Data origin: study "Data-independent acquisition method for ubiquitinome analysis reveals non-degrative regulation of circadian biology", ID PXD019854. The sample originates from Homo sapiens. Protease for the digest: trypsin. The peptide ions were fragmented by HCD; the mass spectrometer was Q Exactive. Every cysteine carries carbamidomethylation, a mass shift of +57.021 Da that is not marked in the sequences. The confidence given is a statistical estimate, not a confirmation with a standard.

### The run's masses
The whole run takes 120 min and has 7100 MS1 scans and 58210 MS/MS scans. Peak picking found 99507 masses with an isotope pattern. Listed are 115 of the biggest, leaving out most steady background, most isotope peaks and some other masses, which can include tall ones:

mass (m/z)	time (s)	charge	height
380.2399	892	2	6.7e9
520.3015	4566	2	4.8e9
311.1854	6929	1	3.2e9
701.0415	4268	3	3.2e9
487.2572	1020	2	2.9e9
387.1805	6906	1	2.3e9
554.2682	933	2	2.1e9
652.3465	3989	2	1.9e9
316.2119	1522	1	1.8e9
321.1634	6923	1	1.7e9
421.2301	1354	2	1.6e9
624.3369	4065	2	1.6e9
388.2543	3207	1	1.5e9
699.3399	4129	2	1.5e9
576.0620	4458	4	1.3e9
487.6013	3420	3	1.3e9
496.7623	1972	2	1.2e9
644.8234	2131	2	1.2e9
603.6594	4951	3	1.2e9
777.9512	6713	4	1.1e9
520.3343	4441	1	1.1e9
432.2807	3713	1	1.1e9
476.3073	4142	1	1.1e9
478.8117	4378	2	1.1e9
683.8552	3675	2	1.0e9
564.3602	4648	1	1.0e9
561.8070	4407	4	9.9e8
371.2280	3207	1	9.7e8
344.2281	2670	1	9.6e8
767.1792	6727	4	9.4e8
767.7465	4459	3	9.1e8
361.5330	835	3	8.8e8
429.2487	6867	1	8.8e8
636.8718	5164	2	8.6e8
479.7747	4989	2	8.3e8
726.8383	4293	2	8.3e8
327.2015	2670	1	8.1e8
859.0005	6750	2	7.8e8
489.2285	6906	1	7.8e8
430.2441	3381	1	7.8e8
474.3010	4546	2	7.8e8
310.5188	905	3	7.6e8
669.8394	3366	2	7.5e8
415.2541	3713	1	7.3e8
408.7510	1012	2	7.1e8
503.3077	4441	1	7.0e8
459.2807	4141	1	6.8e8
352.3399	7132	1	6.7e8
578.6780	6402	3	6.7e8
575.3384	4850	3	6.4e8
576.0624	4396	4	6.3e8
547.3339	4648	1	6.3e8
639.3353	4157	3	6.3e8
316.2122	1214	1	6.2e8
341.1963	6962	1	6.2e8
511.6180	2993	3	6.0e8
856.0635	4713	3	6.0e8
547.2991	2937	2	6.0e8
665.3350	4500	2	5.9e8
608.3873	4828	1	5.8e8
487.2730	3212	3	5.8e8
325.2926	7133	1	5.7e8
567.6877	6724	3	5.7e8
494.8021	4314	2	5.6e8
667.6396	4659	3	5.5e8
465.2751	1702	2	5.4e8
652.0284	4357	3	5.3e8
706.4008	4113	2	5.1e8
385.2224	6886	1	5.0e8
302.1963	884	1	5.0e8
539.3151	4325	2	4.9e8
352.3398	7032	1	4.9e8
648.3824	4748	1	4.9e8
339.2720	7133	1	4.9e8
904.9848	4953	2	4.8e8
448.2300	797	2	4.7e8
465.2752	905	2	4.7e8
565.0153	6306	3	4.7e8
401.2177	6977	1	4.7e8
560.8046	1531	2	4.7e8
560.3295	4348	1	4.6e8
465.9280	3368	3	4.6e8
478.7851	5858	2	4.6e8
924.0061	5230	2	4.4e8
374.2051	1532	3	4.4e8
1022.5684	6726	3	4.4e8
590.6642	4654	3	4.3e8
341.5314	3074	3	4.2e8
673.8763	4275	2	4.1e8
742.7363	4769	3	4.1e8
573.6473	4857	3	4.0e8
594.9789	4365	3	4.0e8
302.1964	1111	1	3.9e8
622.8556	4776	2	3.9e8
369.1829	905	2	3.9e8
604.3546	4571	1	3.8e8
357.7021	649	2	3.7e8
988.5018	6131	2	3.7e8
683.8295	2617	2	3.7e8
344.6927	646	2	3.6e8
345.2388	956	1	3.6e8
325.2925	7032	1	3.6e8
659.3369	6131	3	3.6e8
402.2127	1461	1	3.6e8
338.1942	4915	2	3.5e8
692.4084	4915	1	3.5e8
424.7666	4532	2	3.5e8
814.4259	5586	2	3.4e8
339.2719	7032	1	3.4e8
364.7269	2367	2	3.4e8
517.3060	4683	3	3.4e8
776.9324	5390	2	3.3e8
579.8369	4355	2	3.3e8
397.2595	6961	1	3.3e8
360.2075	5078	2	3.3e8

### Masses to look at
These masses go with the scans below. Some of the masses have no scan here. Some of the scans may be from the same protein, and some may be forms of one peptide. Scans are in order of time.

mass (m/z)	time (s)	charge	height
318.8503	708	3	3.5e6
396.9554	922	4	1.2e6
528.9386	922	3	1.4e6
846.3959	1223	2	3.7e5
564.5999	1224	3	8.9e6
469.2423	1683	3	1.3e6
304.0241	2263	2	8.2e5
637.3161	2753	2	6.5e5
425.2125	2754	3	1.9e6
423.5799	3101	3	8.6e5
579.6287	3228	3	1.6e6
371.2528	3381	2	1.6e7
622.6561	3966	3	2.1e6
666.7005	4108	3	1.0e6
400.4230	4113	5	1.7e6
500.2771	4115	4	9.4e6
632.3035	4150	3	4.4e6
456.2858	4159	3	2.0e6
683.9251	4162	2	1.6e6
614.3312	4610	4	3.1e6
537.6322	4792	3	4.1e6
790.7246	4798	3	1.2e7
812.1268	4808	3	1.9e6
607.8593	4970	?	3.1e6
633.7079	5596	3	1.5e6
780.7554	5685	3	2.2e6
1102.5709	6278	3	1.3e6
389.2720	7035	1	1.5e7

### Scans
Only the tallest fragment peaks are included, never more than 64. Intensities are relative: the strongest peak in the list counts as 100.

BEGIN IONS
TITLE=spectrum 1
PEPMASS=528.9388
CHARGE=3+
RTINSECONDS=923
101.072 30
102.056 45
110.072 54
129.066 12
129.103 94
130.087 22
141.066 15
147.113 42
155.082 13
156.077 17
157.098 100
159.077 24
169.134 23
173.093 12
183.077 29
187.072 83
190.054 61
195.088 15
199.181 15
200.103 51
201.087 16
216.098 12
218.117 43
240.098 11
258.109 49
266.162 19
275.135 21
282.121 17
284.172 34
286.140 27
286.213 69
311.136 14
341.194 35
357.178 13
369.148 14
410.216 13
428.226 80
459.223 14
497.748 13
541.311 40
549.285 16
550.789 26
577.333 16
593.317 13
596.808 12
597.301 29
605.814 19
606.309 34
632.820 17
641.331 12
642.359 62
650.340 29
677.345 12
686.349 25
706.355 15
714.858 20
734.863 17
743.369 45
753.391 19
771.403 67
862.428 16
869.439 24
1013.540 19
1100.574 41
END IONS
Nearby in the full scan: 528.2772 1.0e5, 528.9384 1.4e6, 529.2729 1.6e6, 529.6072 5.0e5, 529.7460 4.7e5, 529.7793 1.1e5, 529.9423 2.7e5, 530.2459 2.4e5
Peak assignments: {"101.072": "imm Q", "102.056": "imm E", "110.072": "imm H", "129.103": "a_2+", "130.087": "y_1-NH3+", "147.113": "y_1+", "157.098": "b_2+", "159.077": "int GE-CO", "173.093": "int EA-CO", "183.077": "int EA-H2O", "187.072": "int GE", "195.088": "int GH", "200.103": "int AQ", "201.087": "int EA", "216.098": "int QS", "240.098": "int GEA-H2O", "258.109": "int GEA", "266.162": "y_2-H2O+", "282.121": "int SGH", "284.172": "y_2+", "286.140": "b_3+", "341.194": "y_3+", "357.178": "b_4+", "410.216": "y_4-H2O+", "428.226": "y_4+", "459.223": "int SK[+114.0429]E", "541.311": "y_5+", "550.789": "y_9++", "605.814": "y_10-H2O++", "606.309": "y_10-NH3++", "641.331": "y_11-H2O++", "642.359": "y_6+", "650.340": "y_11++", "714.858": "y_12++", "734.863": "y_13-NH3++", "743.369": "y_13++", "753.391": "y_7-H2O+", "771.403": "y_7+", "1013.540": "y_8+", "1100.574": "y_9+"}
Top hit: VGEAQSK[+114.0429]ETLSGHK
Estimated probability: 99%
Other possibilities: -
From: Protein Atg16l2 (ATG16L2, Q8NAA4)

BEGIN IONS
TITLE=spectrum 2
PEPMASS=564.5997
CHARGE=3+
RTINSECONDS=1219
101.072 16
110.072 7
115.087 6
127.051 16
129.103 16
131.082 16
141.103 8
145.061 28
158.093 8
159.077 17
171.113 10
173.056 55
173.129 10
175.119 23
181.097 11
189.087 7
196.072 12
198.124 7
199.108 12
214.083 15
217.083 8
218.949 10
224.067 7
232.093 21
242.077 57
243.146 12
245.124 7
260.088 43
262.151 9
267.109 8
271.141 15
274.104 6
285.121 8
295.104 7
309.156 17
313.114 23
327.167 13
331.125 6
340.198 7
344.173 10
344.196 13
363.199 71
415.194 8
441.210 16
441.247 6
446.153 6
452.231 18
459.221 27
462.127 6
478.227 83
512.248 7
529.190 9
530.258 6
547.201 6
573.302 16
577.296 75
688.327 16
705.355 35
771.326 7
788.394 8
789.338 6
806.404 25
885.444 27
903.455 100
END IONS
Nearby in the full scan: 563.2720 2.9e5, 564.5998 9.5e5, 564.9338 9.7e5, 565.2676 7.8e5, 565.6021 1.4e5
Peak assignments: {"101.072": "imm Q", "131.082": "int SA-CO", "145.061": "a_2+", "158.093": "y_1-NH3+", "159.077": "int SA", "171.113": "int PT-CO", "173.056": "b_2+", "175.119": "y_1+", "181.097": "int PT-H2O", "189.087": "int TS", "199.108": "int PT", "217.083": "int DT", "232.093": "a_3+", "242.077": "b_3-H2O+", "245.124": "y_2-NH3+", "260.088": "b_3+", "262.151": "y_2+", "274.104": "int SAD", "309.156": "int PTQ-H2O", "313.114": "b_4-H2O+", "327.167": "int PTQ", "331.125": "b_4+", "340.198": "int K[+114.0429]P", "344.173": "y_6-H2O++", "344.196": "int TK[+114.0429]", "363.199": "y_3+", "441.210": "int DTK[+114.0429]-H2O", "441.247": "int TK[+114.0429]P", "446.153": "b_5+", "452.231": "y_8++", "459.221": "int DTK[+114.0429]", "478.227": "y_4+", "529.190": "b_6-H2O+", "530.258": "int ADTK[+114.0429]", "547.201": "b_6+", "573.302": "y_9++", "577.296": "y_5+", "688.327": "y_6-NH3+", "705.355": "y_6+", "771.326": "b_7-H2O+", "788.394": "y_7-H2O+", "789.338": "b_7+", "806.404": "y_7+", "885.444": "y_8-H2O+", "903.455": "y_8+"}
Top hit: DGSADTK[+114.0429]PTQVDTSR
Estimated probability: 99%
Other possibilities: -
From: Leucine-rich repeat neuronal protein 1 (LRRN1, Q6UXK5)

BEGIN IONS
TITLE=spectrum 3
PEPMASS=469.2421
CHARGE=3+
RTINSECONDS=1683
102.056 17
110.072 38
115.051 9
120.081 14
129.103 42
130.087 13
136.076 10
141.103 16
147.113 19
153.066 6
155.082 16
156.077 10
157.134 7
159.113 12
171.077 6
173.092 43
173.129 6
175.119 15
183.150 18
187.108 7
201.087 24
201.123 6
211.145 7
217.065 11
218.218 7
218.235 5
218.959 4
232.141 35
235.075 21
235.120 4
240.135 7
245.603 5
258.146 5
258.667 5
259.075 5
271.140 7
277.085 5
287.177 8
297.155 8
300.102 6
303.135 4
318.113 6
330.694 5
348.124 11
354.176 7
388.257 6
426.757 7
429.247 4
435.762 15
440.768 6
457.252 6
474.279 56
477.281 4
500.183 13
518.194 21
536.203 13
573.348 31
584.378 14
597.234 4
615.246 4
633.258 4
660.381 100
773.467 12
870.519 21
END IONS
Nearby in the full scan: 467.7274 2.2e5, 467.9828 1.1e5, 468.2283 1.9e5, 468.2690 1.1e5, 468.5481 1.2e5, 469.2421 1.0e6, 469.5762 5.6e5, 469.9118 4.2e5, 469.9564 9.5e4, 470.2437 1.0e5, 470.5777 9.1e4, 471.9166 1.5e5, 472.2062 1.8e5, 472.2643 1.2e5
Peak assignments: {"102.056": "imm E", "159.113": "int SV-CO", "173.092": "a_2+", "173.129": "int LS-CO", "175.119": "y_1+", "183.150": "int PL-CO", "187.108": "int SV", "201.087": "b_2+", "201.123": "int LS", "211.145": "int PL", "217.065": "int M[+15.9949]S-H2O", "232.141": "y_2+", "235.075": "int M[+15.9949]S", "259.075": "int EM[+15.9949]-H2O", "277.085": "int EM[+15.9949]", "287.177": "y_4++", "330.694": "y_5++", "348.124": "b_3+", "426.757": "y_7-H2O++", "429.247": "int SVK[+114.0429]", "435.762": "y_7++", "457.252": "y_3-NH3+", "474.279": "y_3+", "477.281": "y_8-H2O++", "518.194": "b_5-H2O+", "536.203": "b_5+", "573.348": "y_4+", "615.246": "b_6-H2O+", "633.258": "b_6+", "660.381": "y_5+", "773.467": "y_6+", "870.519": "y_7+"}
Top hit: AEM[+15.9949]STPLSVK[+114.0429]GR
Estimated probability: 99%
Other possibilities: -
From: Receptor-interacting serine/threonine-protein kinase 1 (RIPK1, Q13546)

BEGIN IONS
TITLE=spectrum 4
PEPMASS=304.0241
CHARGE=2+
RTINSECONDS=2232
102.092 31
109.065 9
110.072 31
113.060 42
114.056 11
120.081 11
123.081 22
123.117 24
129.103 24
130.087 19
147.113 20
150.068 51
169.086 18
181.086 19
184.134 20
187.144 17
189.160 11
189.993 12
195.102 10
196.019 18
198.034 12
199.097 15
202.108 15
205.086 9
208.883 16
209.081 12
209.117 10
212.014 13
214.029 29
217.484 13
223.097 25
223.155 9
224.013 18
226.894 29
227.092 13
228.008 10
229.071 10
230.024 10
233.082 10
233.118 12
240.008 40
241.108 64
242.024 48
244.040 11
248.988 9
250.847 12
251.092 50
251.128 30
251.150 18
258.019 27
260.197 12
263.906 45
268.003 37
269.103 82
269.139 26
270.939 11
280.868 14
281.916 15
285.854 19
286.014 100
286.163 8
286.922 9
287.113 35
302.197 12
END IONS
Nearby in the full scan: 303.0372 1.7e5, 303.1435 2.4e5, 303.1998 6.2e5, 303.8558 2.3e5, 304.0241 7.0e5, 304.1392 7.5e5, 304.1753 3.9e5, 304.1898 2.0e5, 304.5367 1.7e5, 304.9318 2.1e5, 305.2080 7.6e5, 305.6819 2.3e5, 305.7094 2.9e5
Peak assignments: no assignments
Top hit: no peptide assigned

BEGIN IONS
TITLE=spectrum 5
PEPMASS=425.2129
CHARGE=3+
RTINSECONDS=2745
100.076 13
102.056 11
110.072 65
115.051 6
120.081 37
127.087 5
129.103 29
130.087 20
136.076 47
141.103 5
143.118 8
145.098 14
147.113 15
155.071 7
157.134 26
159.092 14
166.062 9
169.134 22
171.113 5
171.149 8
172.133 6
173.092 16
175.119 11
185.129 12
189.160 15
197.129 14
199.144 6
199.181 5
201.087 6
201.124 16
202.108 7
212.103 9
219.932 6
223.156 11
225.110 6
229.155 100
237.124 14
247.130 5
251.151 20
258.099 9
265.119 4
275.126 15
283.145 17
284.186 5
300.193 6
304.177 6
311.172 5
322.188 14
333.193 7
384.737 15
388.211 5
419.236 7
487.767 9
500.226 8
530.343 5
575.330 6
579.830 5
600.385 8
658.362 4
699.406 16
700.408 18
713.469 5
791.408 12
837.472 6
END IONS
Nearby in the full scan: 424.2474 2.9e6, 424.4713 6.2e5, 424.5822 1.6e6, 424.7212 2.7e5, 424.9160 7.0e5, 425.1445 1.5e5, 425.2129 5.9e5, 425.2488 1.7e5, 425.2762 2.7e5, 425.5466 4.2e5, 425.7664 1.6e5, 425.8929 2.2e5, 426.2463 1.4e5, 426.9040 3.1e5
Peak assignments: {"102.056": "imm E", "120.081": "imm F", "129.103": "y_1-H2O+", "130.087": "y_1-NH3+", "136.076": "imm Y", "145.098": "a_2+", "147.113": "y_1+", "159.092": "imm W", "173.092": "b_2+", "333.193": "y_2+", "575.330": "y_3+", "791.408": "y_5+"}
Top hit: ATYFSEK[+114.0429]WK
Estimated probability: 99%
Other possibilities: -
From: COMM domain-containing protein 7 (COMMD7, Q86VX2)

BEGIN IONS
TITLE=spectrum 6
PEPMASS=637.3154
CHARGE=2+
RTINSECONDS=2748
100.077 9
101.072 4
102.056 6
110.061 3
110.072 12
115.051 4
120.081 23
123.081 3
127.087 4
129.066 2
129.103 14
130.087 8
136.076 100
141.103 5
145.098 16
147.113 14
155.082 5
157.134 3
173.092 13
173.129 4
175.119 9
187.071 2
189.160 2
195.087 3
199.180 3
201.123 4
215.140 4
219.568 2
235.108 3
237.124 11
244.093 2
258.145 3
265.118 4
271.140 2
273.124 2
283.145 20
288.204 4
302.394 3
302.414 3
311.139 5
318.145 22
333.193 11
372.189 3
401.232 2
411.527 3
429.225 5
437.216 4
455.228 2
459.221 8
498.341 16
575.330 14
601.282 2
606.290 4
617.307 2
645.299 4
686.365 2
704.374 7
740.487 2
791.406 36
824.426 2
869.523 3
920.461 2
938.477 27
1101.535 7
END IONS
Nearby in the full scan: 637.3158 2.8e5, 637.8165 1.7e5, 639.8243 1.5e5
Same neutral mass as scan 5, in a different charge state and at about the same time. Recurring here: scan 5's b_2+, y_1+, y_2+, y_3+ and y_5+.
Peak assignments: {"102.056": "imm E", "120.081": "imm F", "129.103": "y_1-H2O+", "130.087": "y_1-NH3+", "136.076": "imm Y", "145.098": "a_2+", "147.113": "y_1+", "155.082": "b_2-H2O+", "173.092": "b_2+", "235.108": "int FS", "237.124": "int TY-CO", "265.118": "int TY", "283.145": "int YF-CO", "311.139": "int YF", "318.145": "b_3-H2O+", "333.193": "y_2+", "372.189": "int EK[+114.0429]", "401.232": "int K[+114.0429]W-CO", "429.225": "int K[+114.0429]W", "459.221": "int SEK[+114.0429]", "575.330": "y_3+", "606.290": "int FSEK[+114.0429]", "645.299": "int SEK[+114.0429]W", "686.365": "y_4-H2O+", "704.374": "y_4+", "791.406": "y_5+", "920.461": "y_6-H2O+", "938.477": "y_6+", "1101.535": "y_7+"}
Top hit: ATYFSEK[+114.0429]WK
Estimated probability: 99%
Other possibilities: -
From: COMM domain-containing protein 7 (COMMD7, Q86VX2)

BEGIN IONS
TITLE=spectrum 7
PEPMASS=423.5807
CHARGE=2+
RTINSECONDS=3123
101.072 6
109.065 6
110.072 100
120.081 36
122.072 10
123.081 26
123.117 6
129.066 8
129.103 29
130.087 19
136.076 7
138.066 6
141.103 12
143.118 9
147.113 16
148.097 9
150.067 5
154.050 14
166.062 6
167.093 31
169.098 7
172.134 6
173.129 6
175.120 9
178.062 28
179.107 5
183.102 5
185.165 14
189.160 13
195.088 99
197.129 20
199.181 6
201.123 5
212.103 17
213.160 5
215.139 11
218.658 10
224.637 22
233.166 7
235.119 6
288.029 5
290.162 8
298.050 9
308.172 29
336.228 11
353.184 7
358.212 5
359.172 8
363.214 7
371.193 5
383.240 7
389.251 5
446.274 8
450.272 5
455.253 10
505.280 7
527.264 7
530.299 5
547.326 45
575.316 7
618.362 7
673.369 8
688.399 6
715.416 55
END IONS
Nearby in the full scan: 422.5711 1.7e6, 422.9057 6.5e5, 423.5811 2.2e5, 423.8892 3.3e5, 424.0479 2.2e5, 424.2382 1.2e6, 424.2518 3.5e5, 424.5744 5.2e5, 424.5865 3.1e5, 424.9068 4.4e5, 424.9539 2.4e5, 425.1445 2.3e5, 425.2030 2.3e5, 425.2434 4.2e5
Peak assignments: no assignments
Top hit: not identified

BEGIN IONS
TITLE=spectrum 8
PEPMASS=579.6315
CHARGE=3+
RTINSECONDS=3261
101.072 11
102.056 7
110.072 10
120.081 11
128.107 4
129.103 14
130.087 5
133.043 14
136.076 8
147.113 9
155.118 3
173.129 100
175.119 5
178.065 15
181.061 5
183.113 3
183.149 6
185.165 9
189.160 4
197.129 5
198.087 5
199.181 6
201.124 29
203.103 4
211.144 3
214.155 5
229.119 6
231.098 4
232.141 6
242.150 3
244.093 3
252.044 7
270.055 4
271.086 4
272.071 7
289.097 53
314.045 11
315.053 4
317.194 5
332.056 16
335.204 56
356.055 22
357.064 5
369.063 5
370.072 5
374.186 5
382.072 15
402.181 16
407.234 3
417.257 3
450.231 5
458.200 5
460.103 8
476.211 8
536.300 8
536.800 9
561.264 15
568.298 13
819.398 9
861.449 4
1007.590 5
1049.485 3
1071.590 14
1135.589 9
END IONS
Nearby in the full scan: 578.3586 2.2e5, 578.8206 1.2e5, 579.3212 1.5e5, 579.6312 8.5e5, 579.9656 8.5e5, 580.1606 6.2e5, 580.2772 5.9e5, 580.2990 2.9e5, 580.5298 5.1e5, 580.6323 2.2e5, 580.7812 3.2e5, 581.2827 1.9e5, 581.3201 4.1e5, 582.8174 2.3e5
Peak assignments: {"101.072": "imm Q", "102.056": "imm E", "129.103": "y_1-H2O+", "130.087": "y_1-NH3+", "133.043": "imm C(cam)", "147.113": "y_1+", "173.129": "a_2+", "183.113": "b_2-H2O+", "201.124": "b_2+", "402.181": "int CQI", "407.234": "y_3+", "536.300": "y_8-CH4SO++", "536.800": "y_8-CH4SO++ iso1", "568.298": "y_8++", "861.449": "y_6-CH4SO+", "1071.590": "y_8-CH4SO+", "1135.589": "y_8+"}
Top hit: TVCQIPLM[+15.9949]K[+114.0429]EM[+15.9949]LK
Estimated probability: 90%
Other possibilities: -
From: E3 ubiquitin-protein ligase TRIM4 (TRIM4, Q9C037)

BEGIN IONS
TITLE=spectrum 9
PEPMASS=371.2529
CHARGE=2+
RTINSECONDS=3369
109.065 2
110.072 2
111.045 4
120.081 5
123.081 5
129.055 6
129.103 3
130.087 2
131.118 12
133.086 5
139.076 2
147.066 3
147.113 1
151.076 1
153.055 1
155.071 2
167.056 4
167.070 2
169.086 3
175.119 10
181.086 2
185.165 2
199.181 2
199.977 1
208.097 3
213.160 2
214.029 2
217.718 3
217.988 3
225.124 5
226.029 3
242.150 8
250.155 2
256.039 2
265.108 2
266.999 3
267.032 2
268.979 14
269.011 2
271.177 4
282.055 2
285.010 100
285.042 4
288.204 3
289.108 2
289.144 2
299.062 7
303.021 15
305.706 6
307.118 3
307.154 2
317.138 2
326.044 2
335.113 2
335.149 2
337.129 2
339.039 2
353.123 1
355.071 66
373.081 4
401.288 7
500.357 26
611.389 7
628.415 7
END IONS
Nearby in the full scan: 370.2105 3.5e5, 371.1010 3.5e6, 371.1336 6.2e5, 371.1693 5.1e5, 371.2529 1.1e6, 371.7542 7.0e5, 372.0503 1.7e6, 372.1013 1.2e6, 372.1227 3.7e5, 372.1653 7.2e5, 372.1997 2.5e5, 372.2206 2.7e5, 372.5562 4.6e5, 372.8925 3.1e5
Peak assignments: {"175.119": "y_1+", "242.150": "b_3+", "271.177": "y_2-NH3+", "288.204": "y_2+", "401.288": "y_3+", "500.357": "y_4+", "611.389": "y_6-NH3+", "628.415": "y_6+"}
Top hit: LGAVILR
Estimated probability: 80%
Other possibilities: something unlisted, probability 20%
From: Polycystin-1 (PKD1, P98161), if the peptide is right

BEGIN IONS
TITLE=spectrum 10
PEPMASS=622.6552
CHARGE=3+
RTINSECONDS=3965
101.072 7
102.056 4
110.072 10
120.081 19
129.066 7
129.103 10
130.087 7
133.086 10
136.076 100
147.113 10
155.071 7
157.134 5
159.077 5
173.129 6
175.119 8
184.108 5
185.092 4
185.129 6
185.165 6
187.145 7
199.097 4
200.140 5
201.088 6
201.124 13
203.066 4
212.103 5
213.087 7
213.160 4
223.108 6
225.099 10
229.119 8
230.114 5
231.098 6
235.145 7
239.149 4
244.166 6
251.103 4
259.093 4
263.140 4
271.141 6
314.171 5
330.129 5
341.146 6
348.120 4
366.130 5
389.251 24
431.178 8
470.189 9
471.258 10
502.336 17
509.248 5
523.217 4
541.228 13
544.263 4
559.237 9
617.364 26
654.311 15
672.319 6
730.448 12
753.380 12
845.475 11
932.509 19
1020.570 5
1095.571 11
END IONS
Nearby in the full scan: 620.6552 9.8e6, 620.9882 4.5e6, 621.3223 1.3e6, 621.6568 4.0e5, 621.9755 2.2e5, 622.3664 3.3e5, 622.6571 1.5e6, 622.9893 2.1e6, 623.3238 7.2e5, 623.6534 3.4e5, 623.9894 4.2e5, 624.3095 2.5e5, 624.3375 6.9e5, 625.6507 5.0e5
Peak assignments: {"101.072": "a_2+", "102.056": "imm E", "129.066": "b_2+", "129.103": "y_1-H2O+", "130.087": "y_1-NH3+", "136.076": "imm Y", "147.113": "y_1+", "157.134": "int AI-CO", "159.077": "int GT", "185.129": "int AI", "185.165": "int IV-CO", "201.088": "int EA", "201.124": "int DI-CO", "203.066": "int SD", "212.103": "b_3-H2O+", "213.087": "int TE-H2O", "213.160": "int IV", "223.108": "int YS-CO", "229.119": "int DI", "230.114": "b_3+", "231.098": "int TE", "235.145": "int VY-CO", "251.103": "int YS", "259.093": "int EE", "263.140": "int VY", "314.171": "int EAI", "330.129": "int EEA", "341.146": "b_4-H2O+", "348.120": "int YSD-H2O", "366.130": "int YSD", "389.251": "y_2+", "431.178": "int TEEA", "470.189": "b_5-H2O+", "471.258": "int DLK[+114.0429]", "502.336": "y_3+", "541.228": "b_6-H2O+", "559.237": "b_6+", "617.364": "y_4+", "654.311": "b_7-H2O+", "672.319": "b_7+", "730.448": "y_5+", "753.380": "b_8-H2O+", "845.475": "y_6+", "932.509": "y_7+", "1095.571": "y_8+"}
Top hit: AGTEEAIVYSDIDLK[+114.0429]K
Estimated probability: 99%
Other possibilities: -
From: Omega-amidase NIT2 (NIT2, Q9NQR4)

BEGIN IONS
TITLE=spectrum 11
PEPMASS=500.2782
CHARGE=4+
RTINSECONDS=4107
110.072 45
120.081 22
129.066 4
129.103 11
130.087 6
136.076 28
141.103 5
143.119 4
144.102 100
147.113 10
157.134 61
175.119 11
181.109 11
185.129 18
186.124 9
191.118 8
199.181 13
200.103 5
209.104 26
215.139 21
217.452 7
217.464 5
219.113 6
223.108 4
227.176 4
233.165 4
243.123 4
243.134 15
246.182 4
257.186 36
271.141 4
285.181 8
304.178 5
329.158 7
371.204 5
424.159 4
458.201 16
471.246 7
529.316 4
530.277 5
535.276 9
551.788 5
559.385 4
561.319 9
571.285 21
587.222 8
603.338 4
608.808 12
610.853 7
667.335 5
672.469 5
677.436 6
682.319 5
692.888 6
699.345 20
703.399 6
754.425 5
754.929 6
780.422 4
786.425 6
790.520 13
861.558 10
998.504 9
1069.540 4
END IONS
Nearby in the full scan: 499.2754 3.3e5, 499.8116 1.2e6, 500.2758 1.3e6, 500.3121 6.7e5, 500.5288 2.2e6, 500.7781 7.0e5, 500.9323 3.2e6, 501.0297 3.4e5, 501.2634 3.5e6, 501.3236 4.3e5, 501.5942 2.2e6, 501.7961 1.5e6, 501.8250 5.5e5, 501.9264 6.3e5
Peak assignments: {"110.072": "imm H", "129.103": "y_1-H2O+", "130.087": "y_1-NH3+", "136.076": "imm Y", "147.113": "y_1+", "157.134": "a_2+", "185.129": "b_2+", "246.182": "y_2+", "529.316": "y_8-CH4SO++", "530.277": "y_4+", "561.319": "y_8++", "603.338": "y_5-CH4SO+", "610.853": "y_9++", "667.335": "y_5+", "754.425": "y_12-CH4SO++", "754.929": "y_12-CH4SO++ iso1", "780.422": "y_6+", "786.425": "y_12++"}
Top hit: ALIETSYVK[+114.0429]VLHHM[+15.9949]VK
Estimated probability: 99%
Other possibilities: -
From: Melanoma-associated antigen 6 (MAGEA6, P43360)

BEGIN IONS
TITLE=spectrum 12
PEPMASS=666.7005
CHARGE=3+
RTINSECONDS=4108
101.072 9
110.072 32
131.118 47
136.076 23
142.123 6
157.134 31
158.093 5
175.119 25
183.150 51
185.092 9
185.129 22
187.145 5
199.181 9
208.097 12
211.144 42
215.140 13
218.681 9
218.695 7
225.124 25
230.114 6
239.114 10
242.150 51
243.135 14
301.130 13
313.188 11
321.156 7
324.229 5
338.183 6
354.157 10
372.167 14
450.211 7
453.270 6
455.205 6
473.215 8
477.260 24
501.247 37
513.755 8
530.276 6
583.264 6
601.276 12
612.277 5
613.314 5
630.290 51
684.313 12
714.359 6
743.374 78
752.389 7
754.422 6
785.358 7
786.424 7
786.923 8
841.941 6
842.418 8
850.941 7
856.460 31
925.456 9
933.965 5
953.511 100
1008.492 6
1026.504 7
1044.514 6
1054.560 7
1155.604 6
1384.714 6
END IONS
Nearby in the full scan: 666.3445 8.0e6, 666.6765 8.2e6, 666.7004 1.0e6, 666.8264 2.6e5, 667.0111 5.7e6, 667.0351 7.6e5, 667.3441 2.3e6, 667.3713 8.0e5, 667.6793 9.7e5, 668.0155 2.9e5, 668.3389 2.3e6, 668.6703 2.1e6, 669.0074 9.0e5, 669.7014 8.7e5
Peak assignments: {"110.072": "imm H", "136.076": "imm Y", "157.134": "a_2+", "185.129": "b_2+", "530.276": "y_4+", "754.422": "y_12-CH4SO++", "786.424": "y_12++", "786.923": "y_12++ iso1", "841.941": "y_13-H2O++", "842.418": "y_13-NH3++", "850.941": "y_13++"}
Top hit: ALIETSYVK[+114.0429]VLHHM[+15.9949]VK
Estimated probability: 30%
Other possibilities: ALIETSYVKVLHHM[+15.9949]VK[+114.0429], probability 25%; something unlisted, probability 45%
The site of the modification is ambiguous.
From: Melanoma-associated antigen 6 (MAGEA6, P43360), if the peptide is right
Likely also present: LQAYHTQTTPLIEYYR, charge 3, m/z 666.34; its peaks: y_1+ 175.119, b_2+ 242.150, b_3+ 313.188, y_2+ 338.183, y_3+ 501.247, y_4+ 630.290, b_6+ 714.359, y_5+ 743.374, y_6+ 856.460, y_7+ 953.511, b_9+ 1044.514, y_8+ 1054.560, y_9+ 1155.604, y_11+ 1384.714

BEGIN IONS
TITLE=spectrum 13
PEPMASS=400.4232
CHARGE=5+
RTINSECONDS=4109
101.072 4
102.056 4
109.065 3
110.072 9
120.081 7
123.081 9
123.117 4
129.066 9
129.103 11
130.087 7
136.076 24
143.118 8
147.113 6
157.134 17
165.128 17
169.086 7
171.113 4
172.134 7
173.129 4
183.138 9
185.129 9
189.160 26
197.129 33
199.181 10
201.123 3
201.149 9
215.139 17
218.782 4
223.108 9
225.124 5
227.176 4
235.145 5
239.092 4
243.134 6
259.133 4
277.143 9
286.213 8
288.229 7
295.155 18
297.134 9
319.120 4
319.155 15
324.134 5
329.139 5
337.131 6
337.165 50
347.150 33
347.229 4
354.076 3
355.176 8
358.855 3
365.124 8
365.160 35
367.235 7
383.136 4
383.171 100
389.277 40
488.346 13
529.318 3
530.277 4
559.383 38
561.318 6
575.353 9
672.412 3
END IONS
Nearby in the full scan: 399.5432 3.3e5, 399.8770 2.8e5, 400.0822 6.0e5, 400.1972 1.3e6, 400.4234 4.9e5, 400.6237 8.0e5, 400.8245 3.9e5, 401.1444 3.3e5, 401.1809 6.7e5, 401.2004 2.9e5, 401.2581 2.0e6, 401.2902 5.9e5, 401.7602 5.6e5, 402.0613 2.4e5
Same neutral mass as scan 11, at another charge and at about the same time. The peaks in common include scan 11's b_2+, y_1+, y_4+ and y_8++.
Peak assignments: {"102.056": "imm E", "110.072": "imm H", "129.103": "y_1-H2O+", "130.087": "y_1-NH3+", "136.076": "imm Y", "147.113": "y_1+", "157.134": "a_2+", "185.129": "b_2+", "529.318": "y_8-CH4SO++", "530.277": "y_4+", "561.318": "y_8++"}
Top hit: ALIETSYVK[+114.0429]VLHHM[+15.9949]VK
Estimated probability: 90%
Other possibilities: -
From: Melanoma-associated antigen 6 (MAGEA6, P43360)

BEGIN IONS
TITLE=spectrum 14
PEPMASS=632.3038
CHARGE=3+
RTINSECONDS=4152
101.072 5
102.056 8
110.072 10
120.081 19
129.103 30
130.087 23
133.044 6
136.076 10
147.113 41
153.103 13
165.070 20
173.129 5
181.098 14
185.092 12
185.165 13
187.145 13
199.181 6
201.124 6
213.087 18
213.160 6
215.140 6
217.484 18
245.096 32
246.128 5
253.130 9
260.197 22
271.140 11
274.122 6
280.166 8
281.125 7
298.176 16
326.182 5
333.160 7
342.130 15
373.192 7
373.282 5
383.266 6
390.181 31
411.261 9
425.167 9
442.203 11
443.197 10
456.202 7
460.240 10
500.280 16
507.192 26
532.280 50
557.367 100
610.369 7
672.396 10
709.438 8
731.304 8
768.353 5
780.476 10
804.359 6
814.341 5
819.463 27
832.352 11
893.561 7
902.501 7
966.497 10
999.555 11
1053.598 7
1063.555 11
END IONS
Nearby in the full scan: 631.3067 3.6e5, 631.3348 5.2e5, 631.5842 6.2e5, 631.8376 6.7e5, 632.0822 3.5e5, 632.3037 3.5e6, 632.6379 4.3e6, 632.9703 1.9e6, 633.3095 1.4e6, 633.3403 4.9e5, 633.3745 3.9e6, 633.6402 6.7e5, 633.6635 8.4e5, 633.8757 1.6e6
Peak assignments: {"102.056": "imm E", "120.081": "imm F", "129.103": "y_1-H2O+", "130.087": "y_1-NH3+", "147.113": "y_1+", "173.129": "int SL-CO", "185.092": "int PS", "187.145": "y_3++", "201.124": "int SL", "213.087": "int PD", "245.096": "int PM[+15.9949]", "260.197": "y_2+", "280.166": "int PSL-H2O", "298.176": "int PSL", "326.182": "b_2-CH4SO+", "342.130": "int PDE", "373.282": "y_3+", "390.181": "b_2+", "411.261": "int PSLL", "456.202": "b_7-H2O++", "500.280": "y_9-CH4SO++", "507.192": "int PM[+15.9949]FD", "532.280": "y_9++", "557.367": "y_5+", "672.396": "y_6+", "731.304": "b_5+", "768.353": "b_6-CH4SO+", "804.359": "a_6+", "814.341": "b_6-H2O+", "819.463": "y_7+", "832.352": "b_6+", "902.501": "y_8-CH4SO+", "966.497": "y_8+", "999.555": "y_9-CH4SO+", "1063.555": "y_9+"}
Top hit: M[+15.9949]K[+114.0429]PDETPM[+15.9949]FDPSLLK
Estimated probability: 99%
Other possibilities: -
From: Glucosamine 6-phosphate N-acetyltransferase (GNPNAT1, Q96EK6)

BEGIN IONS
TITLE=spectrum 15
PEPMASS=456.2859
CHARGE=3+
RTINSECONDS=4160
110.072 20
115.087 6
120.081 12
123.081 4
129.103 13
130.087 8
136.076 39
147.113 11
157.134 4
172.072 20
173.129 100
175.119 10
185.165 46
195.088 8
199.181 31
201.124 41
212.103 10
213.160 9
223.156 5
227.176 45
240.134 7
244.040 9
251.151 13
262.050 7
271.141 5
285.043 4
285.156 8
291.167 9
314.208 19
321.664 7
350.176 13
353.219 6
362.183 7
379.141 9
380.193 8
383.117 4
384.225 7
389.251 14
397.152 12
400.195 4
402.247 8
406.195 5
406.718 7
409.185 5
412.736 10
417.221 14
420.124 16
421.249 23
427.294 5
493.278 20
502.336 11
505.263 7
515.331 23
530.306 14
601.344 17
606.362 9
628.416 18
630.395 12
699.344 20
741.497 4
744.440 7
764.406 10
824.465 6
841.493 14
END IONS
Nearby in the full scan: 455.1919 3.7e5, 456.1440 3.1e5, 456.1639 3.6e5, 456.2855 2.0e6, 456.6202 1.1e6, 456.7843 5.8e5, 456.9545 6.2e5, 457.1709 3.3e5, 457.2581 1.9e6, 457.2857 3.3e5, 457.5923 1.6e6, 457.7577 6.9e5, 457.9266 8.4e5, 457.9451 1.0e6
Peak assignments: {"129.103": "y_1-H2O+", "130.087": "y_1-NH3+", "147.113": "y_1+", "173.129": "a_2+", "201.124": "b_2+", "314.208": "b_3+", "389.251": "y_2+", "412.736": "y_7-NH3++", "421.249": "y_7++", "427.294": "b_4+", "502.336": "y_3+", "630.395": "y_5+", "744.440": "y_6+", "824.465": "y_7-NH3+", "841.493": "y_7+"}
Top hit: SLLLVPNGALK[+114.0429]K
Estimated probability: 99%
Other possibilities: -
From: COMM domain-containing protein 7 (COMMD7, Q86VX2)
Likely also present: HLEIIYAINQR, charge 3, m/z 457.26; its peaks: y_1+ 175.119, b_2+ 251.151, b_3+ 380.193, y_3+ 417.221, b_4+ 493.278, y_4+ 530.306, y_5+ 601.344, b_5+ 606.362, y_6+ 764.406

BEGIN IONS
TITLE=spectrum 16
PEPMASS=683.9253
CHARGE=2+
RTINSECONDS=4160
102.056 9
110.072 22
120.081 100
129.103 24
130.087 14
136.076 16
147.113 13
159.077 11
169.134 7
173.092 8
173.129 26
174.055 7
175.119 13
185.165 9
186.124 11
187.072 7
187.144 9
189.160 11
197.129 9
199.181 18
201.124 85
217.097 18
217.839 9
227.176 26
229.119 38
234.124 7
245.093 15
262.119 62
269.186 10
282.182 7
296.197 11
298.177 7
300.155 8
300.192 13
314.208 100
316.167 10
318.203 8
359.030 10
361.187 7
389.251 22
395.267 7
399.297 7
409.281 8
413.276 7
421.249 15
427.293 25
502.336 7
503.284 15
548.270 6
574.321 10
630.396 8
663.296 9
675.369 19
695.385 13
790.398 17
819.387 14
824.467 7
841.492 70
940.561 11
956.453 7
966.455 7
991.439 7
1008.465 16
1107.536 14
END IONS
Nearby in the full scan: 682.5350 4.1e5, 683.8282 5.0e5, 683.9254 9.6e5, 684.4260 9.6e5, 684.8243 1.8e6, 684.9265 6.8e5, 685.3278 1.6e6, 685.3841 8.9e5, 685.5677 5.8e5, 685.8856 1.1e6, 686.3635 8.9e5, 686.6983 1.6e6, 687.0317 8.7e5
Same neutral mass as scan 15, at another charge and at about the same time. The peaks in common include that scan's b_3+, b_4+, y_1+, y_2+, y_3+, y_5+, y_7+ and y_7++.
Peak assignments: {"129.103": "y_1-H2O+", "130.087": "y_1-NH3+", "147.113": "y_1+", "173.129": "a_2+", "201.124": "b_2+", "296.197": "b_3-H2O+", "314.208": "b_3+", "389.251": "y_2+", "399.297": "a_4+", "409.281": "b_4-H2O+", "421.249": "y_7++", "427.293": "b_4+", "502.336": "y_3+", "630.396": "y_5+", "695.385": "int PNGALK[+114.0429]", "824.467": "y_7-NH3+", "841.492": "y_7+", "940.561": "y_8+"}
Top hit: SLLLVPNGALK[+114.0429]K
Estimated probability: 99%
Other possibilities: -
From: COMM domain-containing protein 7 (COMMD7, Q86VX2)

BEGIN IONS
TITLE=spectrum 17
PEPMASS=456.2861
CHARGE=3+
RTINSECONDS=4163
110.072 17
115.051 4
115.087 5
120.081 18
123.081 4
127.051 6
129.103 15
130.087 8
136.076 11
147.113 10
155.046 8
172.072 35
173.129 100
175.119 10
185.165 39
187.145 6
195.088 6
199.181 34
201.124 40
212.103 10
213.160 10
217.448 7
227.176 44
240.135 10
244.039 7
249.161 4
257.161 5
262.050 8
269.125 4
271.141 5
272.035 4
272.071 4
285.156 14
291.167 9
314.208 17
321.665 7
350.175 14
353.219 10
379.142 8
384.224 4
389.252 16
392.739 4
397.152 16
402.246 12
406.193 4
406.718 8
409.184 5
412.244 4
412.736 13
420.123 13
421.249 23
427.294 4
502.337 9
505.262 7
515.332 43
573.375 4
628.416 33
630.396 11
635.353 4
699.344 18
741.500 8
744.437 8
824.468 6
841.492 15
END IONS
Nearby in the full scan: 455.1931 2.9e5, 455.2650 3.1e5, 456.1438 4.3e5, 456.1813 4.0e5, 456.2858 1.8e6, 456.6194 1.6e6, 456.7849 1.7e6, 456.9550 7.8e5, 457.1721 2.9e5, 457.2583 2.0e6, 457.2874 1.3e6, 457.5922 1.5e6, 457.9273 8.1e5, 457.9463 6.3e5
Same neutral mass as scan 16, in a different charge state and at about the same time. The peaks in common include scan 16's b_3+, b_4+, y_1+, y_2+, y_3+, y_5+, y_7+ and y_7++.
Peak assignments: {"129.103": "y_1-H2O+", "130.087": "y_1-NH3+", "147.113": "y_1+", "173.129": "a_2+", "201.124": "b_2+", "269.125": "int PNG", "314.208": "b_3+", "389.252": "y_2+", "412.736": "y_7-NH3++", "421.249": "y_7++", "427.294": "b_4+", "502.337": "y_3+", "573.375": "y_4+", "630.396": "y_5+", "744.437": "y_6+", "824.468": "y_7-NH3+", "841.492": "y_7+"}
Top hit: SLLLVPNGALK[+114.0429]K
Estimated probability: 99%
Other possibilities: -
From: COMM domain-containing protein 7 (COMMD7, Q86VX2)

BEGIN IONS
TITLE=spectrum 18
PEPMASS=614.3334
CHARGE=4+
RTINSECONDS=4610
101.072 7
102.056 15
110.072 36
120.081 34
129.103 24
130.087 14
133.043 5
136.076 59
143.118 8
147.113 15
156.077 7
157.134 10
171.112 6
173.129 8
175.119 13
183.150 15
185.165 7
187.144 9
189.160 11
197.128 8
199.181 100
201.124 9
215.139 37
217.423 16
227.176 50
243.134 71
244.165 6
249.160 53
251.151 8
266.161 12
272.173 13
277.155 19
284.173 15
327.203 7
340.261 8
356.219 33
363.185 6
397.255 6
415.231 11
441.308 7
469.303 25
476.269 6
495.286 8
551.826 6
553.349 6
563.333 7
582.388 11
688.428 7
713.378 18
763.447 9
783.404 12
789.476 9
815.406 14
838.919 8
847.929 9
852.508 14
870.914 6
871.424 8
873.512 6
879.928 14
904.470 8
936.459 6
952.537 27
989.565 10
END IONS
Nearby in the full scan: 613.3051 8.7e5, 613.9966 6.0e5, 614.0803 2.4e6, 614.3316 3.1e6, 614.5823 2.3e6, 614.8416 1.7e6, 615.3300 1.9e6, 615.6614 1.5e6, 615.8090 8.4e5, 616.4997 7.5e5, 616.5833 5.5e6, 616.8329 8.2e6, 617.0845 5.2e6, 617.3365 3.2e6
Peak assignments: {"102.056": "imm E", "110.072": "imm H", "129.103": "y_1-H2O+", "130.087": "y_1-NH3+", "133.043": "imm C(cam)", "136.076": "imm Y", "147.113": "y_1+", "199.181": "a_2+", "215.139": "int LE-CO", "227.176": "b_2+", "243.134": "int LE", "249.160": "int YL-CO", "251.151": "int LH", "266.161": "y_2-H2O+", "277.155": "int YL", "284.173": "y_2+", "340.261": "b_3+", "356.219": "int ILE", "397.255": "y_3+", "441.308": "a_4+", "469.303": "b_4+", "495.286": "y_8++", "551.826": "y_9++", "553.349": "y_5+", "582.388": "b_5+", "713.378": "y_11++", "783.404": "y_13-CH4SO++", "815.406": "y_13++", "847.929": "y_14-CH4SO++", "852.508": "y_7+", "870.914": "y_14-H2O++", "879.928": "y_14++", "989.565": "y_8+"}
Top hit: IILEIIEGM[+15.9949]CYLHGK[+114.0429]GVIHK with an M+1 precursor
Estimated probability: 99%
Other possibilities: -
From: Receptor-interacting serine/threonine-protein kinase 1 (RIPK1, Q13546)

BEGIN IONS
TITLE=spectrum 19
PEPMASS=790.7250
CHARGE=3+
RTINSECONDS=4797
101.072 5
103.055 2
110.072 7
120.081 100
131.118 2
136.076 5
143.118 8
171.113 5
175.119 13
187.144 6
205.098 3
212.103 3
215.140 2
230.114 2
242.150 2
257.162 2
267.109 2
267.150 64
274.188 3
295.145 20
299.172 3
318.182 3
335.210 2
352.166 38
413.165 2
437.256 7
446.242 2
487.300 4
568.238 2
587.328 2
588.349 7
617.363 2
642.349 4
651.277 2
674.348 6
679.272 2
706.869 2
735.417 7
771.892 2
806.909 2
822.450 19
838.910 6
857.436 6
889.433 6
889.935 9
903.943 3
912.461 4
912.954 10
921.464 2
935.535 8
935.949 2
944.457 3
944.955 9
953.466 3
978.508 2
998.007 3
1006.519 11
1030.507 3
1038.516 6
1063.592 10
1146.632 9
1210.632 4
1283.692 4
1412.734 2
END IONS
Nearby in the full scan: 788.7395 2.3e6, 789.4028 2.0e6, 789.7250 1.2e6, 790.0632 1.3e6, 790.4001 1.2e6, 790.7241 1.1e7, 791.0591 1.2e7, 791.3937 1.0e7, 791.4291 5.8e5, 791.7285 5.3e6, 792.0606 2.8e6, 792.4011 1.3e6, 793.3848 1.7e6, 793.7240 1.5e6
Peak assignments: {"101.072": "imm Q", "110.072": "imm H", "120.081": "imm F", "143.118": "int GL-CO", "171.113": "int GL", "175.119": "y_1+", "205.098": "int FG", "212.103": "int QT-H2O", "230.114": "int QT", "242.150": "int LQ", "257.162": "y_2-NH3+", "267.109": "int EH", "267.150": "a_2+", "274.188": "y_2+", "295.145": "b_2+", "299.172": "int GLQ", "318.182": "int FGL", "352.166": "b_3+", "446.242": "int FGLQ", "487.300": "y_4+", "588.349": "y_5+", "642.349": "y_11-CH4SO++", "674.348": "y_11++", "735.417": "y_6+", "806.909": "y_14-CH4SO++", "822.450": "y_7+", "838.910": "y_14++", "857.436": "y_15-CH4SO++", "889.433": "y_15++", "889.935": "y_15++ iso1", "921.464": "y_16-CH4SO++", "935.535": "y_8+", "944.457": "y_16-H2O++", "944.955": "y_16-NH3++", "953.466": "y_16++", "1006.519": "y_18-CH4SO++", "1038.516": "y_18++", "1063.592": "y_9+", "1146.632": "y_10-CH4SO+", "1210.632": "y_10+", "1283.692": "y_11-CH4SO+", "1412.734": "y_12-CH4SO+"}
Top hit: FFGLQTAEEHM[+15.9949]QLSFTNVVR
Estimated probability: 99%
Other possibilities: -
From: Zinc finger MYM-type protein 3 (ZMYM3, Q14202)

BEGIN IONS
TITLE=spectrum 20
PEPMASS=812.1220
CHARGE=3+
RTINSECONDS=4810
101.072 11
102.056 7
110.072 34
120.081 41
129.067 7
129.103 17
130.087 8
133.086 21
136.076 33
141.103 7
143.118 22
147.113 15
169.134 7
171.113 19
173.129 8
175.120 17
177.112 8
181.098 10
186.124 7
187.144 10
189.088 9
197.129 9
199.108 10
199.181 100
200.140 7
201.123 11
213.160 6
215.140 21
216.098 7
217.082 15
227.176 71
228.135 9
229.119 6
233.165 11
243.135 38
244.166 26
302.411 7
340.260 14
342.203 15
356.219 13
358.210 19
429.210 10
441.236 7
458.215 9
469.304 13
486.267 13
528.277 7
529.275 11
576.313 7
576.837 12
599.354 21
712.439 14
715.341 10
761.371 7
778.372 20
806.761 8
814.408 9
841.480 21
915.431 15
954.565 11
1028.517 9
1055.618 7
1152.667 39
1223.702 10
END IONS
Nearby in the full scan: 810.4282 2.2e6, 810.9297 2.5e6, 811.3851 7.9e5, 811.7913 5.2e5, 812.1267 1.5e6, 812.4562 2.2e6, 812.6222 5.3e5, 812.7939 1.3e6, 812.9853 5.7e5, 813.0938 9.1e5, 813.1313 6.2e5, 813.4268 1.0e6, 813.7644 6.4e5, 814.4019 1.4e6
Peak assignments: {"101.072": "imm Q", "102.056": "imm E", "129.103": "y_1-H2O+", "130.087": "y_1-NH3+", "147.113": "y_1+", "171.113": "int PT-CO", "181.098": "int PT-H2O", "187.144": "int TL-CO", "197.129": "int TL-H2O", "199.108": "int PT", "199.181": "a_2+", "201.123": "int EV-CO", "215.140": "int TL", "216.098": "int SQ", "227.176": "b_2+", "229.119": "int EV", "243.135": "int LE", "244.166": "y_2+", "340.260": "b_3+", "342.203": "int LEV", "356.219": "int ILE", "358.210": "y_3+", "429.210": "int GEK[+114.0429]", "441.236": "int PTLE", "469.304": "b_4+", "486.267": "y_4+", "528.277": "int VGEK[+114.0429]", "529.275": "int K[+114.0429]SQA", "576.837": "y_10++", "599.354": "y_5+", "712.439": "y_6+", "841.480": "y_7+", "954.565": "y_8+", "1055.618": "y_9+", "1152.667": "y_10+", "1223.702": "y_11+"}
Top hit: LILEVGEK[+114.0429]SQAPTLELLQNPK
Estimated probability: 99%
Other possibilities: -
From: E3 ubiquitin-protein ligase TRIM4 (TRIM4, Q9C037)
Likely also present: EFGNLHNTVALLVLHSDVSSQR, charge 3, m/z 812.76; its peaks: y_1+ 175.120, y_5+ 576.313, y_7+ 778.372, y_8+ 915.431, y_9+ 1028.517

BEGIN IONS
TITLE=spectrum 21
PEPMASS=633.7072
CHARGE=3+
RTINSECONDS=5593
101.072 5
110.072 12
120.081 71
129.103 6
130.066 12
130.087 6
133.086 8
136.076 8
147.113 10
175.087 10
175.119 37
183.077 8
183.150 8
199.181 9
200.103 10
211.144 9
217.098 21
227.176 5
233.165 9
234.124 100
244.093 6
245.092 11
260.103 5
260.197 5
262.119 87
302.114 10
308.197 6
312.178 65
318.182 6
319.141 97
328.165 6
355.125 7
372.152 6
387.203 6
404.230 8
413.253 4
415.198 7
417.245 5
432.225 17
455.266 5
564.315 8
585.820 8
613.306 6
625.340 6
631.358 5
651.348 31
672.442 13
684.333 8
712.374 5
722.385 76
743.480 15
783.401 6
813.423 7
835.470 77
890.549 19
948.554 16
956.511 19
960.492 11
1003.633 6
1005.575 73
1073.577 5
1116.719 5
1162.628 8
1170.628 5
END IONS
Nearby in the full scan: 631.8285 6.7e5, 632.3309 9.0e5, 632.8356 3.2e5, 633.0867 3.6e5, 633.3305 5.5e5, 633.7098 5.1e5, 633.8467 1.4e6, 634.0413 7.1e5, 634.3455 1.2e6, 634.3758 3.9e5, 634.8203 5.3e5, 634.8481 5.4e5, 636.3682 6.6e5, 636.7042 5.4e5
Peak assignments: {"101.072": "imm Q", "120.081": "imm F", "129.103": "y_1-H2O+", "130.087": "y_1-NH3+", "147.113": "y_1+", "183.077": "b_2-NH3+", "200.103": "b_2+", "260.197": "y_2+", "328.165": "b_3+", "672.442": "y_5+", "684.333": "b_6+", "743.480": "y_6+", "783.401": "b_7+", "890.549": "y_7+", "1003.633": "y_8+", "1116.719": "y_9+"}
Top hit: AQQDQLVLIFAGK[+114.0429]ILK
Estimated probability: 99%
Other possibilities: -
From: Ubiquilin-4 (UBQLN4, Q9NRR5)
Likely also present: NFGLIASFLER, charge 2, m/z 633.85; its peaks: y_1+ 175.119, b_2+ 262.119, b_3+ 319.141, y_3+ 417.245, b_4+ 432.225, y_4+ 564.315, y_5+ 651.348, y_6+ 722.385, y_7+ 835.470, y_8+ 948.554, y_9+ 1005.575

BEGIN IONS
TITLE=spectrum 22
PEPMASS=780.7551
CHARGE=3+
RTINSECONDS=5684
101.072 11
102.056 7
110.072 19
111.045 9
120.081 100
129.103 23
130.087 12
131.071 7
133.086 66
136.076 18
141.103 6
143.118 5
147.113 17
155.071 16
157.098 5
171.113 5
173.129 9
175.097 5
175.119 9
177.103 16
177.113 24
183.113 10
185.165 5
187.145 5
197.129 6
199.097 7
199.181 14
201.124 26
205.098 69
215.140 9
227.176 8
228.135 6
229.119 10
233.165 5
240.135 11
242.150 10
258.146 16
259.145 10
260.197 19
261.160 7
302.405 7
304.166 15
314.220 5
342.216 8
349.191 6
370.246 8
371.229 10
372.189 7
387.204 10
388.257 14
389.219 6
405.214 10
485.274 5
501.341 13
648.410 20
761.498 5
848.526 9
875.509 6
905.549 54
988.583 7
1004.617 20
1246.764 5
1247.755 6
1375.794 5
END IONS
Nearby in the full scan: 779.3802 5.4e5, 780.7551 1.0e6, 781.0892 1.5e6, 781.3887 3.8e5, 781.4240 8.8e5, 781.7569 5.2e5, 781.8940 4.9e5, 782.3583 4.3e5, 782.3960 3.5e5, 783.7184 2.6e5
Peak assignments: {"101.072": "imm Q", "102.056": "imm E", "120.081": "imm F", "129.103": "y_1-H2O+", "130.087": "y_1-NH3+", "147.113": "y_1+", "157.098": "int GV", "173.129": "int VT-CO", "177.103": "a_2+", "183.113": "int VT-H2O", "201.124": "int VT", "205.098": "b_2+", "233.165": "int IF-CO", "240.135": "int GVT-H2O", "242.150": "int LQ", "258.146": "int GVT", "260.197": "y_2+", "261.160": "int IF", "304.166": "b_3+", "314.220": "int K[+114.0429]V-CO", "342.216": "int K[+114.0429]V", "370.246": "y_3-H2O+", "371.229": "y_3-NH3+", "372.189": "int EK[+114.0429]", "387.204": "b_4-H2O+", "388.257": "y_3+", "389.219": "int FLQ", "405.214": "b_4+", "485.274": "int LEK[+114.0429]", "501.341": "y_4+", "648.410": "y_5+", "761.498": "y_6+", "848.526": "y_7+", "905.549": "y_8+", "1004.617": "y_9+", "1246.764": "y_10+", "1375.794": "y_11+"}
Top hit: FGVTSGSSELEK[+114.0429]VGSIFLQLK
Estimated probability: 99%
Other possibilities: -
From: COMM domain-containing protein 7 (COMMD7, Q86VX2)

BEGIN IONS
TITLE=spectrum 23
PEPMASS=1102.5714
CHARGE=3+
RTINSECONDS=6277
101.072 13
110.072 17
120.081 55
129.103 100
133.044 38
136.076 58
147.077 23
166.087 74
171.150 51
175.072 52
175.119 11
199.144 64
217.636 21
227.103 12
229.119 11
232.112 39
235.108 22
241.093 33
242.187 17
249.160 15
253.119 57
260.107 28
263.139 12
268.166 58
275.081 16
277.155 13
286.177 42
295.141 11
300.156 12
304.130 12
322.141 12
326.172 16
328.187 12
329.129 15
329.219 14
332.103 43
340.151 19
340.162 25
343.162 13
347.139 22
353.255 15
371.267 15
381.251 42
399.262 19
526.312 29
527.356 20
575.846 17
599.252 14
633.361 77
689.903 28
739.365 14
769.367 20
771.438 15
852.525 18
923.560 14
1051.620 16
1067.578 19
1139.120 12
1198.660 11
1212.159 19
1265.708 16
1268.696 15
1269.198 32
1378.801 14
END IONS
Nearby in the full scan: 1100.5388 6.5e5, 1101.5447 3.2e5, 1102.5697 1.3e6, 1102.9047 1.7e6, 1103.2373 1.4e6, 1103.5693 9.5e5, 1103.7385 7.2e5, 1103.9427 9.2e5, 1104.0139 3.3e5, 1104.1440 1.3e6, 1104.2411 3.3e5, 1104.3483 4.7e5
Peak assignments: {"101.072": "imm Q", "110.072": "imm H", "120.081": "imm F", "133.044": "imm C(cam)", "136.076": "imm Y", "147.077": "int SS-CO", "166.087": "y_1+", "171.150": "a_2+", "175.072": "int SS", "199.144": "b_2+", "227.103": "int PE", "229.119": "int EV", "232.112": "int CV-CO", "235.108": "y_2-H2O+", "242.187": "int LK", "249.160": "int LY-CO", "253.119": "y_2+", "260.107": "int CV", "268.166": "b_3-H2O+", "275.081": "int NC", "277.155": "int LY", "286.177": "b_3+", "300.156": "int EVA", "322.141": "y_3-H2O+", "326.172": "int PEV", "328.187": "int VDL", "329.129": "int CVS-H2O", "329.219": "int SLK", "332.103": "int GNC", "340.151": "y_3+", "343.162": "int QVD", "347.139": "int CVS", "371.267": "a_4+", "381.251": "b_4-H2O+", "399.262": "b_4+", "526.312": "b_10++", "527.356": "b_5+", "575.846": "b_11++", "599.252": "y_5+", "633.361": "b_12++", "689.903": "b_13++", "771.438": "b_14++", "852.525": "b_8+", "923.560": "b_9+", "1051.620": "b_10+", "1212.159": "b_22++", "1265.708": "b_12+", "1268.696": "b_23++", "1269.198": "b_23++ iso1", "1378.801": "b_13+"}
Top hit: VVSLKPEVAQVDLYILGQADHFIGNCVSSF
Estimated probability: 99%
Other possibilities: -
From: GDP-fucose protein O-fucosyltransferase 1 (POFUT1, Q9H488)

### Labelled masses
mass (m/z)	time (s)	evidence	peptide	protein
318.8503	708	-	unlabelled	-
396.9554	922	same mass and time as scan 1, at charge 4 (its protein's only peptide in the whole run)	VGEAQSK[+114.0429]ETLSGHK	ATG16L2 (rests on one peptide)
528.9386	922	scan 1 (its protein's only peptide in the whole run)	VGEAQSK[+114.0429]ETLSGHK	ATG16L2 (rests on one peptide)
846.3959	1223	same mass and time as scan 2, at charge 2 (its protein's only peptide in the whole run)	DGSADTK[+114.0429]PTQVDTSR	LRRN1 (rests on one peptide)
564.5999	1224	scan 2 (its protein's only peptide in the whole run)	DGSADTK[+114.0429]PTQVDTSR	LRRN1 (rests on one peptide)
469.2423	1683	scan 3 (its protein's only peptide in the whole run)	AEM[+15.9949]STPLSVK[+114.0429]GR	RIPK1 (rests on one peptide)
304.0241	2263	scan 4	unlabelled	-
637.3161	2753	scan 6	ATYFSEK[+114.0429]WK	COMMD7
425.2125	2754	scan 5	ATYFSEK[+114.0429]WK	COMMD7
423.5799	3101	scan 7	unlabelled	-
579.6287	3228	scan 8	TVCQIPLM[+15.9949]K[+114.0429]EM[+15.9949]LK	TRIM4
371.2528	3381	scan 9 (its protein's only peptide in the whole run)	LGAVILR (uncertain)	PKD1, if the peptide is right (rests on one peptide)
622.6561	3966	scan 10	AGTEEAIVYSDIDLK[+114.0429]K	NIT2
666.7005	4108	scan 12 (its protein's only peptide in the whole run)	ALIETSYVK[+114.0429]VLHHM[+15.9949]VK (only a guess)	MAGEA6, if the peptide is right (rests on one peptide)
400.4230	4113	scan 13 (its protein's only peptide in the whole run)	ALIETSYVK[+114.0429]VLHHM[+15.9949]VK	MAGEA6 (rests on one peptide)
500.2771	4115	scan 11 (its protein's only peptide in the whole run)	ALIETSYVK[+114.0429]VLHHM[+15.9949]VK	MAGEA6 (rests on one peptide)
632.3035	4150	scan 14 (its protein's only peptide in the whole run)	M[+15.9949]K[+114.0429]PDETPM[+15.9949]FDPSLLK	GNPNAT1 (rests on one peptide)
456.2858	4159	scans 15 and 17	SLLLVPNGALK[+114.0429]K	COMMD7
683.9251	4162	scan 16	SLLLVPNGALK[+114.0429]K	COMMD7
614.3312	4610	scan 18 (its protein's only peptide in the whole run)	IILEIIEGM[+15.9949]CYLHGK[+114.0429]GVIHK with an M+1 precursor	RIPK1 (rests on one peptide)
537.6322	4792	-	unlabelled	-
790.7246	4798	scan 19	FFGLQTAEEHM[+15.9949]QLSFTNVVR	ZMYM3
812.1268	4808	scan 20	LILEVGEK[+114.0429]SQAPTLELLQNPK	TRIM4
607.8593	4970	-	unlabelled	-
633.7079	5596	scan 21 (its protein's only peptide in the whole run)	AQQDQLVLIFAGK[+114.0429]ILK	UBQLN4 (rests on one peptide)
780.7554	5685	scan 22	FGVTSGSSELEK[+114.0429]VGSIFLQLK	COMMD7
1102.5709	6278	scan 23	VVSLKPEVAQVDLYILGQADHFIGNCVSSF	POFUT1
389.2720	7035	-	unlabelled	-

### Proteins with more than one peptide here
- Scans 3 and 18: 2 peptides of Receptor-interacting serine/threonine-protein kinase 1 (RIPK1, Q13546). These scans cover residues 106-137 of its 671 residues.
- Scans 5, 6, 15, 16, 17 and 22: 3 peptides of COMM domain-containing protein 7 (COMMD7, Q86VX2). These scans cover residues 74-85, 106-114 and 141-161 of its 200 residues.
- Scans 8 and 20: 2 peptides of E3 ubiquitin-protein ligase TRIM4 (TRIM4, Q9C037). These scans cover residues 249-269 and 291-303 of its 500 residues.